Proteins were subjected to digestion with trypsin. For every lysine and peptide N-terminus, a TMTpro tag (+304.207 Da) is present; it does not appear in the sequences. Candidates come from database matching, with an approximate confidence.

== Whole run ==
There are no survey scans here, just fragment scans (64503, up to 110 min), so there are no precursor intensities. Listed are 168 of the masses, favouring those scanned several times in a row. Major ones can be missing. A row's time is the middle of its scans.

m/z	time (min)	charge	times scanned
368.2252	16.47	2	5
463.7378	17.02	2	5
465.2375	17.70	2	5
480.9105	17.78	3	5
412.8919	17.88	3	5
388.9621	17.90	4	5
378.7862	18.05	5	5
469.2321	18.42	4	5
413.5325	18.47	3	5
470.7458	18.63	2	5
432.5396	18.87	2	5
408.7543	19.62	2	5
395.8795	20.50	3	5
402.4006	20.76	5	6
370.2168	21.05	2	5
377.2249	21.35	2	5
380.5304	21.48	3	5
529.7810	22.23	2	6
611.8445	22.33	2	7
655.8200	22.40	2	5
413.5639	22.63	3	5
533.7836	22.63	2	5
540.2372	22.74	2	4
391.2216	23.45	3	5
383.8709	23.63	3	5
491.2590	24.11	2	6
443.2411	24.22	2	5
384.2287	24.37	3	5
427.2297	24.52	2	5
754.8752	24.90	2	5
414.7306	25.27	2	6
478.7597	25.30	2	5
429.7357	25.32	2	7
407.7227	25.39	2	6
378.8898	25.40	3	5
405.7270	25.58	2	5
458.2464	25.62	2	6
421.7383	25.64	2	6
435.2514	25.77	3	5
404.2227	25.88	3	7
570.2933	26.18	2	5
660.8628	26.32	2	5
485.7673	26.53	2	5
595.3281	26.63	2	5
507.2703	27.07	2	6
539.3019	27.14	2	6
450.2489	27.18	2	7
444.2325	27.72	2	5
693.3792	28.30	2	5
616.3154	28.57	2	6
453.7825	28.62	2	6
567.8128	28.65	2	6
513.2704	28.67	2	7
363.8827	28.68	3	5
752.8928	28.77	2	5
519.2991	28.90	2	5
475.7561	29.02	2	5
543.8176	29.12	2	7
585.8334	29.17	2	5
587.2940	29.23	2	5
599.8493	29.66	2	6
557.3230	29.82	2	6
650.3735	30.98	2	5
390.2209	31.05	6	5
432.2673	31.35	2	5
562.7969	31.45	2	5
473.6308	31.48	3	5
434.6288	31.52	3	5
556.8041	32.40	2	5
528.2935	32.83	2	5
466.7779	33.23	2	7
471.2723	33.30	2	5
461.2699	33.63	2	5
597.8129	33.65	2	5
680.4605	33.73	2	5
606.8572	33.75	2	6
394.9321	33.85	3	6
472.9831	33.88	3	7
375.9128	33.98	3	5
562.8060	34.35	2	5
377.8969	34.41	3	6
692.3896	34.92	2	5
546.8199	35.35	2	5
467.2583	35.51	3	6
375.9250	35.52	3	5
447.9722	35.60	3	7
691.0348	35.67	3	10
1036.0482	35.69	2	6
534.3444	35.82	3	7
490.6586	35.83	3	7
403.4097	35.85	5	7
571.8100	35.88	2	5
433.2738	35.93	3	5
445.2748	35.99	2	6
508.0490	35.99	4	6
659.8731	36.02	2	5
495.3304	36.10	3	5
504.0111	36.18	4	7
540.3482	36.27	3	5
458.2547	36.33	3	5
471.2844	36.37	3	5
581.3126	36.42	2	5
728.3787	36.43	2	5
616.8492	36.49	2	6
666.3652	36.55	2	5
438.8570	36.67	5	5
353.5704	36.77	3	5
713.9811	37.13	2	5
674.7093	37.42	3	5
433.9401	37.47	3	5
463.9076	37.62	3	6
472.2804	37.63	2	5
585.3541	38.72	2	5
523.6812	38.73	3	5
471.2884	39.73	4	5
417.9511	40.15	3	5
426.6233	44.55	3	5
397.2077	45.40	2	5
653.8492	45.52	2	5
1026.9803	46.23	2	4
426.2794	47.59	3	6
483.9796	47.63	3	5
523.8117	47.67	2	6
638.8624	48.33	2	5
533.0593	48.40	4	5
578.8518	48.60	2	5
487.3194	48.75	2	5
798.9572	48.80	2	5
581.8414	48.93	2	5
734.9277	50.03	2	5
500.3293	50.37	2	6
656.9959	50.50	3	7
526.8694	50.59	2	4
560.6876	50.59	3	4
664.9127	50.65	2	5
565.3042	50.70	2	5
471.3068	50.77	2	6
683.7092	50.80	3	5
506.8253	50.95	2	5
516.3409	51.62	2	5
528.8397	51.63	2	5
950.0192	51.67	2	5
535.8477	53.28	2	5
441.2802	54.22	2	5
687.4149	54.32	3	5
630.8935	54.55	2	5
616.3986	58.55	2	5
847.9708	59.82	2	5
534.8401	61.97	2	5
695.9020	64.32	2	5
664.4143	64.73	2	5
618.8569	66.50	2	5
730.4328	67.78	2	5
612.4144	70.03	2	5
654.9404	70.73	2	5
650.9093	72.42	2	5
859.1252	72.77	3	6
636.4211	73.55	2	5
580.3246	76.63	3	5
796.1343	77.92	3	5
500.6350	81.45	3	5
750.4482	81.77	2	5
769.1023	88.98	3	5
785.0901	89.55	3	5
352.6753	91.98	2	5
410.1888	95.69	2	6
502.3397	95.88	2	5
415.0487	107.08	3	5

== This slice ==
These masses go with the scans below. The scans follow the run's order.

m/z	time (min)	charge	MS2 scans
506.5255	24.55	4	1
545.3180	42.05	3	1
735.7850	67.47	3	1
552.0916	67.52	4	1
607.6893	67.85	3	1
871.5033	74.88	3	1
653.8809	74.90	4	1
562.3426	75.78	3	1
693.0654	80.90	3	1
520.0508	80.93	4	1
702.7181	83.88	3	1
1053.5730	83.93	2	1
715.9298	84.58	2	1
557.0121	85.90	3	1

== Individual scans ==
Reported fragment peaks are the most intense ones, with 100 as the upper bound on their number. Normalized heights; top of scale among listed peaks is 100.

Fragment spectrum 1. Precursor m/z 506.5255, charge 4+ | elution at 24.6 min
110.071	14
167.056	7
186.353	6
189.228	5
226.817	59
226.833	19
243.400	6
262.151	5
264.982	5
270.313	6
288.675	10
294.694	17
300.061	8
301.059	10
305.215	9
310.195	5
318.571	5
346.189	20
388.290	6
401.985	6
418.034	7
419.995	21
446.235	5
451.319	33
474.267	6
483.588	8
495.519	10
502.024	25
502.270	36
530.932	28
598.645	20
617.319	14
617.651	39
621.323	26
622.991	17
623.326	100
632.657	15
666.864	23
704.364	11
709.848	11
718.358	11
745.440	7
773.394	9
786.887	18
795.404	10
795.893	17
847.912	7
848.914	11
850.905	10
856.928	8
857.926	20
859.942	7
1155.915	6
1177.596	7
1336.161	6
Matched peaks: 451.319: y1 | 294.694: y2²⁺ | 666.864: y9²⁺ | 288.675: b2²⁺ | 346.189: b3²⁺ | 718.358: b10²⁺ | 786.887: b11²⁺ | 709.848: b10-NH3²⁺ | 502.024: p-H2O⁴⁺ | 502.270: p-NH3⁴⁺ | 110.071: Imm-H | 305.215: cleaved tag
Candidate: RDDASREETAHK
P(correct): 90%
Runners-up: none found

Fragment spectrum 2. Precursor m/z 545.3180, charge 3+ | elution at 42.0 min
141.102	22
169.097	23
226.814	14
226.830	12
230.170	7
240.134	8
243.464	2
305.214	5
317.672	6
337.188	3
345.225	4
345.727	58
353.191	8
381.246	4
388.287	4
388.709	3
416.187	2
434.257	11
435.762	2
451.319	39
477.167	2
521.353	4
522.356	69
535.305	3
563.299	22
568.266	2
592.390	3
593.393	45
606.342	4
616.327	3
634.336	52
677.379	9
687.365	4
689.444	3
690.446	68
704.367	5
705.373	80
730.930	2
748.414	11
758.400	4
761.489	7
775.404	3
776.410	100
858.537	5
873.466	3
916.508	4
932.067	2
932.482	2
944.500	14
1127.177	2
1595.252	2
Matched peaks: 451.319: y1 | 522.356: y2 | 593.393: y3 | 690.446: y4 | 345.727: y4²⁺ | 761.489: y5 | 381.246: y5²⁺ | 858.537: y6 | 434.257: b1 | 563.299: b2 | 634.336: b3 | 705.373: b4 | 776.410: b5 | 873.466: b6 | 944.500: b7 | 616.327: b3-H2O | 687.365: b4-H2O | 758.400: b5-H2O | 535.305: a2 | 606.342: a3 | 677.379: a4 | 748.414: a5 | 916.508: a7 | 141.102: internal-AP-CO | 169.097: internal-AP | 240.134: internal-AAP | 337.188: internal-APAP | 305.214: cleaved tag
Candidate: Q(deam)EAAAPAPAAK
P(correct): 99%
Runners-up: none found

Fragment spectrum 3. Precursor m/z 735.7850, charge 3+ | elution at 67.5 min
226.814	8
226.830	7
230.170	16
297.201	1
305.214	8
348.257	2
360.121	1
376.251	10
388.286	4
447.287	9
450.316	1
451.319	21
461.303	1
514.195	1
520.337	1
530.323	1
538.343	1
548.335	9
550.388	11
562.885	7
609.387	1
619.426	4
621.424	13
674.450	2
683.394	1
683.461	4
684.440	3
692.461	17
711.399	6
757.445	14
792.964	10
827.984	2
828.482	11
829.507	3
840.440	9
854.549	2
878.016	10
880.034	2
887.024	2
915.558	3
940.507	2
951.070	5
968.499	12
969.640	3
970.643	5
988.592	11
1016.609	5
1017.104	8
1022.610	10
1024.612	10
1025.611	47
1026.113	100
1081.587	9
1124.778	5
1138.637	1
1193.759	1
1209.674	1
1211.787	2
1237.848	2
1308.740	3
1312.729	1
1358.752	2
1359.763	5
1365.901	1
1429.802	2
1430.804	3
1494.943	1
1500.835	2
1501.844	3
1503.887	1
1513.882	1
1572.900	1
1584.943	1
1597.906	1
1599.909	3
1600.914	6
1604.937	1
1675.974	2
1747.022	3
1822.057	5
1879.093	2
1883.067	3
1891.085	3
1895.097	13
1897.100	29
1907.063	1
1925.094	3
Matched peaks: 451.319: y1 | 550.388: y2 | 621.424: y3 | 692.461: y4 | 562.885: y5²⁺ | 1237.848: y6 | 619.426: y6²⁺ | 1365.901: y7 | 683.461: y7²⁺ | 1494.943: y8 | 829.507: y9²⁺ | 880.034: y10²⁺ | 915.558: y11²⁺ | 376.251: b1 | 447.287: b2 | 548.335: b3 | 711.399: b4 | 840.440: b5 | 968.499: b6 | 1081.587: b7 | 1513.882: b8 | 757.445: b8²⁺ | 792.964: b9²⁺ | 828.482: b10²⁺ | 878.016: b11²⁺ | 674.450: y4-H2O | 530.323: b3-H2O | 348.257: a1 | 520.337: a3 | 940.507: a6 | 305.214: cleaved tag
Candidate: AATYEQIKAAVK
P(correct): 99%
Runners-up: none found

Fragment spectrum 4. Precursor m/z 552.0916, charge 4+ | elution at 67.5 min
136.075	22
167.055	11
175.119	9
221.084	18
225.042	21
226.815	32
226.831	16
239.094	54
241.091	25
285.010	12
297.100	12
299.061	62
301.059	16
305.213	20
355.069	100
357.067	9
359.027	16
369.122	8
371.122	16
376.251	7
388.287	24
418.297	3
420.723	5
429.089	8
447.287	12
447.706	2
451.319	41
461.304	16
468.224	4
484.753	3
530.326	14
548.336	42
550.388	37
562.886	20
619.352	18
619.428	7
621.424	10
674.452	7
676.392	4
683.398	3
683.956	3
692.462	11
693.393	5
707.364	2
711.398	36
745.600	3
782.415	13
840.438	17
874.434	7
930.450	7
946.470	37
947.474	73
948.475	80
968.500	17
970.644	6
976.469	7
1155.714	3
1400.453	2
The same neutral mass as scan 3, in a different charge state and at about the same time. Recurring here: scan 3's b5, b6, y1, y2, y3, y4, y5²⁺ and y6²⁺.
Matched peaks: 451.319: y1 | 550.388: y2 | 621.424: y3 | 692.462: y4 | 562.886: y5²⁺ | 619.428: y6²⁺ | 376.251: b1 | 447.287: b2 | 548.336: b3 | 711.398: b4 | 840.438: b5 | 968.500: b6 | 674.452: y4-H2O | 530.326: b3-H2O | 693.393: b4-H2O | 136.075: Imm-Y | 305.213: cleaved tag
Candidate: AATYEQIKAAVK
P(correct): 99%
Runners-up: none found

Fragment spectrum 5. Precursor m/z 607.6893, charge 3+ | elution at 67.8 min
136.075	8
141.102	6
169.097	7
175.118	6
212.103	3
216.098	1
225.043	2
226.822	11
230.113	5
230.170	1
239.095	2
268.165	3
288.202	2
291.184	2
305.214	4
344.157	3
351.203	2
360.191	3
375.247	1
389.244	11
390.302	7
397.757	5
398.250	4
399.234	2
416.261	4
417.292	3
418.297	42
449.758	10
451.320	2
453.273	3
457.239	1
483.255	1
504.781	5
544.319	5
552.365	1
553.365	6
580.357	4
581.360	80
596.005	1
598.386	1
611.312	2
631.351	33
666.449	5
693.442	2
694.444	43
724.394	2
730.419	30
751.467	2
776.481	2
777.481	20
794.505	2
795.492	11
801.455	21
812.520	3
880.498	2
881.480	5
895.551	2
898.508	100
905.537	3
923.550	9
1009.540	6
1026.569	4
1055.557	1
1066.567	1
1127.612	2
Matched peaks: 175.118: y1 | 288.202: y2 | 416.261: y3 | 544.319: y4 | 631.351: y5 | 730.419: y6 | 801.455: y7 | 898.508: y8 | 449.758: y8²⁺ | 1026.569: y9 | 1127.612: y10 | 418.297: b1 | 581.360: b2 | 694.444: b3 | 795.492: b4 | 923.550: b5 | 398.250: y3-H2O | 399.234: y3-NH3 | 880.498: y8-H2O | 881.480: y8-NH3 | 1009.540: y9-NH3 | 504.781: y9-H2O²⁺ | 777.481: b4-H2O | 905.537: b5-H2O | 390.302: a1 | 553.365: a2 | 666.449: a3 | 895.551: a5 | 141.102: internal-PA-CO | 169.097: internal-PA | 212.103: internal-TQ-H2O | 216.098: internal-SQ | 230.113: internal-TQ | 268.165: internal-PAV | 344.157: internal-SQQ | 457.239: internal-SQQI | 483.255: internal-PAVSQ | 611.312: internal-PAVSQQ | 136.075: Imm-Y | 305.214: cleaved tag
Candidate: LYLTQPAVSQQIR
P(correct): 99%
Runners-up: none found

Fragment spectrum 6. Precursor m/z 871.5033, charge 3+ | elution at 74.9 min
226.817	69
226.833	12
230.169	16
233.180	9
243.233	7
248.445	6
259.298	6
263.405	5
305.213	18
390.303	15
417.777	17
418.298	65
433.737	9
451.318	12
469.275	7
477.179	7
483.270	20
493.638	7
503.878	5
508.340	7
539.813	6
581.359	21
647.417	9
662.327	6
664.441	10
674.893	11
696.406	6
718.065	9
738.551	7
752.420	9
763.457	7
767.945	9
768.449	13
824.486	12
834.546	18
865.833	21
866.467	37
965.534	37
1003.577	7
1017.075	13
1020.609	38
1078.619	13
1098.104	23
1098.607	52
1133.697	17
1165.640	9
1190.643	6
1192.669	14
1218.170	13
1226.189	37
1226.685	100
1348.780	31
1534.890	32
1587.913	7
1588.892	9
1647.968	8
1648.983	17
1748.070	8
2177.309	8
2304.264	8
Matched peaks: 664.441: y3 | 834.546: y5 | 417.777: y5²⁺ | 1020.609: y7 | 1133.697: y8 | 1348.780: y10 | 674.893: y10²⁺ | 1534.890: y12 | 767.945: y12²⁺ | 1647.968: y13 | 824.486: y13²⁺ | 1098.104: y19²⁺ | 418.298: b1 | 581.359: b2 | 752.420: b5 | 866.467: b6 | 965.534: b7 | 1078.619: b8 | 1165.640: b9 | 647.417: y3-NH3 | 1003.577: y7-NH3 | 390.303: a1 | 865.833: p-NH3³⁺ | 305.213: cleaved tag | 768.449: y12²⁺ M+1 | 1098.607: y19²⁺ M+1
Candidate: IYGGGNVISVSQIGEGIGKR
P(correct): 99%
Runners-up: none found

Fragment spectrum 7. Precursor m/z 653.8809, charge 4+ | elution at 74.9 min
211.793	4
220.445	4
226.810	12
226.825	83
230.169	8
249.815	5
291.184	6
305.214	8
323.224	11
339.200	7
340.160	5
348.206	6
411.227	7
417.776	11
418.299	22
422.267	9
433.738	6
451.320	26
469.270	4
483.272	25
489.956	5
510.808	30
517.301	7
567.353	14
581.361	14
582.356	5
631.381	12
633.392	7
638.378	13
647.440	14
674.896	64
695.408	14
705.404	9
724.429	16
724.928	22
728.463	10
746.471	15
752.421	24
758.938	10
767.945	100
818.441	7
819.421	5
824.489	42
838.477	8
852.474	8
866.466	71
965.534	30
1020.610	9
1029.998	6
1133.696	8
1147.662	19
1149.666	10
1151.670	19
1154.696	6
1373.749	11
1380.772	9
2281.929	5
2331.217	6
Same neutral mass as scan 6, at another charge and at about the same time. Recurring here: that scan's b6, b7, y5²⁺, y7, y8, y10²⁺, y12²⁺ and y13²⁺.
Matched peaks: 417.776: y5²⁺ | 1020.610: y7 | 510.808: y7²⁺ | 1133.696: y8 | 567.353: y8²⁺ | 631.381: y9²⁺ | 674.896: y10²⁺ | 724.429: y11²⁺ | 767.945: y12²⁺ | 824.489: y13²⁺ | 418.299: b1 | 581.361: b2 | 638.378: b3 | 695.408: b4 | 752.421: b5 | 866.466: b6 | 965.534: b7 | 758.938: y12-H2O²⁺ | 838.477: a6 | 305.214: cleaved tag | 724.928: y11²⁺ M+1
Candidate: IYGGGNVISVSQIGEGIGKR
P(correct): 99%
Runners-up: none found

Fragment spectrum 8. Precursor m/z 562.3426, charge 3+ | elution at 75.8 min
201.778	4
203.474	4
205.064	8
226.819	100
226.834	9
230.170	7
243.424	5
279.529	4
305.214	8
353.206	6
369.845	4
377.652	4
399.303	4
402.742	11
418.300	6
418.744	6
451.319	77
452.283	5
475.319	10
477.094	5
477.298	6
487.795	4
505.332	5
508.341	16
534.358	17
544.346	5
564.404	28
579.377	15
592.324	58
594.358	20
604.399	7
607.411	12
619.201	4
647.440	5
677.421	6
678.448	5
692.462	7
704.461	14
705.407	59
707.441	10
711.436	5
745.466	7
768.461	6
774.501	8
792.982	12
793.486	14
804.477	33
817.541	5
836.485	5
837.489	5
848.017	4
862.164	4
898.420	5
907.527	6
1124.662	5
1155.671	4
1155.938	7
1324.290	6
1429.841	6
Matched peaks: 451.319: y1 | 564.404: y2 | 711.436: y3 | 768.461: y4 | 477.298: b2 | 592.324: b3 | 705.407: b4 | 804.477: b5 | 647.440: y3-CH4SO | 704.461: y4-CH4SO | 817.541: y5-CH4SO | 305.214: cleaved tag
Candidate: TADIVLGM(ox)IK
P(correct): 99%
Runners-up: none found

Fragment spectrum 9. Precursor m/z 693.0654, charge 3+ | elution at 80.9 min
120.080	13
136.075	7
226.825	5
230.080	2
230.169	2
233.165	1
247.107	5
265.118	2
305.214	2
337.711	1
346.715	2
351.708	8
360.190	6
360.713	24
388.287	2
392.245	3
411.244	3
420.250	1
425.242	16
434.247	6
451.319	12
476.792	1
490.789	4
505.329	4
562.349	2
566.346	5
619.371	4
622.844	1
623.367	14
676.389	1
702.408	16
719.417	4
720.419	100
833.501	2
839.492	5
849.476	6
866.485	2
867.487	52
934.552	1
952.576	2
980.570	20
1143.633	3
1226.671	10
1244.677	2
Matched peaks: 451.319: y1 | 566.346: y2 | 623.367: y3 | 360.713: y4²⁺ | 833.501: y5 | 934.552: y6 | 392.245: b1 | 505.329: b2 | 562.349: b3 | 619.371: b4 | 720.419: b5 | 867.487: b6 | 980.570: b7 | 1143.633: b8 | 1244.677: b9 | 351.708: y4-H2O²⁺ | 702.408: b5-H2O | 849.476: b6-H2O | 1226.671: b9-H2O | 839.492: a6 | 952.576: a7 | 247.107: internal-YT-H2O | 265.118: internal-YT | 120.080: Imm-F | 136.075: Imm-Y | 305.214: cleaved tag
Candidate: SIGGTFIYTIPGDK
P(correct): 50%
Runners-up: SIGGTFIYTLPGDK (50%)
Leucine and isoleucine cannot be told apart here.

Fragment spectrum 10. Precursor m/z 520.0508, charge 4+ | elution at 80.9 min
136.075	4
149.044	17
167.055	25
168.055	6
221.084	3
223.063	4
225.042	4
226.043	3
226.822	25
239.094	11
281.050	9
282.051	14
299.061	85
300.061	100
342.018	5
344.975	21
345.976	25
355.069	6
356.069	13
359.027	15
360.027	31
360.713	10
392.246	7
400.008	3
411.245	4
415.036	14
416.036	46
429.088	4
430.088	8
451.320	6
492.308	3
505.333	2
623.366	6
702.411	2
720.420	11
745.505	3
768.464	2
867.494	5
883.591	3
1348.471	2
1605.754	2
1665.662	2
Matched peaks: 451.320: y1 | 623.366: y3 | 360.713: y4²⁺ | 392.246: b1 | 505.333: b2 | 720.420: b5 | 867.494: b6 | 702.411: b5-H2O | 136.075: Imm-Y
Candidate: SIGGTFIYTIPGDK
P(correct): 45%
Runners-up: SIGGTFIYTLPGDK (45%)
Leucine and isoleucine cannot be told apart here.

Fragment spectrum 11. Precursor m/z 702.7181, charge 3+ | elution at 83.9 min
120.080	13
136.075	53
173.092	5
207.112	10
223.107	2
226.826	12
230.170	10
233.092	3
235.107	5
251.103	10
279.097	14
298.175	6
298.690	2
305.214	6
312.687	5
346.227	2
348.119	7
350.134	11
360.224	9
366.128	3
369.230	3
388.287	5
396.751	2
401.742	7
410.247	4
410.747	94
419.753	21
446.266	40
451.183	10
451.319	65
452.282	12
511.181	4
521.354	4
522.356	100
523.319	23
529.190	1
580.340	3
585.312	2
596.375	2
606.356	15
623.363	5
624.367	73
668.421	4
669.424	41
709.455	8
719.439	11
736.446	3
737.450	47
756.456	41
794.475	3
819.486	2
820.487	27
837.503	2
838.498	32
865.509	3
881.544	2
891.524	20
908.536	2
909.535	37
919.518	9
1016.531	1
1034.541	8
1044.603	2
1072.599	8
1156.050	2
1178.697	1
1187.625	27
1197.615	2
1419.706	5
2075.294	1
Matched peaks: 451.319: y1 | 522.356: y2 | 669.424: y3 | 756.456: y4 | 919.518: y5 | 1034.541: y6 | 1197.615: y7 | 452.282: b1 | 523.319: b2 | 624.367: b3 | 737.450: b4 | 838.498: b5 | 909.535: b6 | 1072.599: b7 | 1187.625: b8 | 1016.531: y6-H2O | 606.356: b3-H2O | 719.439: b4-H2O | 820.487: b5-H2O | 891.524: b6-H2O | 1419.706: b10-H2O | 596.375: a3 | 709.455: a4 | 881.544: a6 | 1044.603: a7 | 173.092: internal-AT | 207.112: internal-AY-CO | 223.107: internal-YS-CO | 233.092: internal-YS-H2O | 235.107: internal-AY | 251.103: internal-YS | 279.097: internal-YD | 348.119: internal-DYS-H2O | 350.134: internal-AYD | 366.128: internal-DYS | 451.183: internal-TAYD | 529.190: internal-YDYS | 120.080: Imm-F | 136.075: Imm-Y | 305.214: cleaved tag
Candidate: FATITAYDYSFAK
P(correct): 99%
Runners-up: none found

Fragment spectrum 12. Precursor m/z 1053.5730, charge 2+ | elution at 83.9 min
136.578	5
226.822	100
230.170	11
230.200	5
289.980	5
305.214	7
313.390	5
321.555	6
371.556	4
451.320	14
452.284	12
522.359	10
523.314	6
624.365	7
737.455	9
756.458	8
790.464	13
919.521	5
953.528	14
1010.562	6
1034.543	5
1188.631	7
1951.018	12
The same neutral mass as scan 11, in a different charge state and at about the same time. The peaks in common include that scan's b2, b3, b4, y1, y2, y4, y5 and y6.
Matched peaks: 451.320: y1 | 522.359: y2 | 756.458: y4 | 919.521: y5 | 1034.543: y6 | 452.284: b1 | 523.314: b2 | 624.365: b3 | 737.455: b4 | 305.214: cleaved tag
Candidate: FATITAYDYSFAK
P(correct): 99%
Runners-up: none found

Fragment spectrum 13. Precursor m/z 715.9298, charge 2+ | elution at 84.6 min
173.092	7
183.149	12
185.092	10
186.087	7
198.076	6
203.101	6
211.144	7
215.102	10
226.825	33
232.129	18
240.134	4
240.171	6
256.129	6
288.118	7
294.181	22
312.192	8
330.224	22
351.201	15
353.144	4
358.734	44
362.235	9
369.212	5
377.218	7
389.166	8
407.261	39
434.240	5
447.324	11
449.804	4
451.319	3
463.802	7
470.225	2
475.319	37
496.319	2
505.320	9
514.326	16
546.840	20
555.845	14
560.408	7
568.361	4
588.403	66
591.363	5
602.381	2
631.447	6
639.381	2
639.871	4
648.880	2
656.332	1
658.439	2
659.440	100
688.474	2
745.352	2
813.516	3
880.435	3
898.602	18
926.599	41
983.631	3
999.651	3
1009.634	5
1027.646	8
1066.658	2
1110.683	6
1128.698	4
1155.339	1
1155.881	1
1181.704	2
Matched peaks: 232.129: y2 | 362.235: b1 | 475.319: b2 | 588.403: b3 | 659.440: b4 | 813.516: b6 | 926.599: b7 | 1027.646: b8 | 1128.698: b9 | 215.102: y2-NH3 | 1009.634: b8-H2O | 1110.683: b9-H2O | 447.324: a2 | 560.408: a3 | 631.447: a4 | 898.602: a7 | 999.651: a8 | 173.092: internal-TA | 183.149: internal-PL-CO | 185.092: internal-TT-H2O | 186.087: internal-AN | 203.101: internal-TT | 211.144: internal-PL | 294.181: internal-PLT-H2O | 312.192: internal-PLT | 369.212: internal-GPLT
Candidate: GLLAGPLTTANV
P(correct): 99%
Runners-up: none found

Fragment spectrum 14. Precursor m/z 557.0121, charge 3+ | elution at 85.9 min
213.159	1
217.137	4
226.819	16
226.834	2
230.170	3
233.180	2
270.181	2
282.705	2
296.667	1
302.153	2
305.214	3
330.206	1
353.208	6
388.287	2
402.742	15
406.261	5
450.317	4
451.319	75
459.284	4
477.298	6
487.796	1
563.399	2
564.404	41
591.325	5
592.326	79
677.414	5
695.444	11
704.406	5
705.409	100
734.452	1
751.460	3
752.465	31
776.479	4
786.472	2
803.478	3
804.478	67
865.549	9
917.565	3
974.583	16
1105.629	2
Relative to scan 8, this peptide measures about 15.99 Da lighter. Recurring here: scan 8's b2, b3, b4, b5, y1 and y2. Moved by the same mass: scan 8's y3 to 695.444, y4 to 752.465.
Matched peaks: 451.319: y1 | 564.404: y2 | 282.705: y2²⁺ | 695.444: y3 | 752.465: y4 | 865.549: y5 | 406.261: b1 | 477.298: b2 | 592.326: b3 | 705.409: b4 | 804.478: b5 | 917.565: b6 | 974.583: b7 | 1105.629: b8 | 734.452: y4-H2O | 459.284: b2-H2O | 786.472: b5-H2O | 677.414: a4 | 776.479: a5 | 213.159: internal-IV | 270.181: internal-VLG | 302.153: internal-LGM | 305.214: cleaved tag
Candidate: TADIVLGMIK
P(correct): 99%
Runners-up: none found

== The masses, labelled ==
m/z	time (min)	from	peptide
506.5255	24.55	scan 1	RDDASREETAHK
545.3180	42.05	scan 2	Q(deam)EAAAPAPAAK
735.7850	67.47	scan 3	AATYEQIKAAVK
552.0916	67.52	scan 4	AATYEQIKAAVK
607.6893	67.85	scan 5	LYLTQPAVSQQIR
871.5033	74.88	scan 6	IYGGGNVISVSQIGEGIGKR
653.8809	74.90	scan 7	IYGGGNVISVSQIGEGIGKR
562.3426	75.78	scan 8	TADIVLGM(ox)IK
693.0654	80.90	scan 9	SIGGTFIYTIPGDK (I or L uncertain)
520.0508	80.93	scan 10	SIGGTFIYTIPGDK (I or L uncertain)
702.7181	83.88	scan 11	FATITAYDYSFAK
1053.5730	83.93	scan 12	FATITAYDYSFAK
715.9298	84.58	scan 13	GLLAGPLTTANV
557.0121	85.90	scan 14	TADIVLGMIK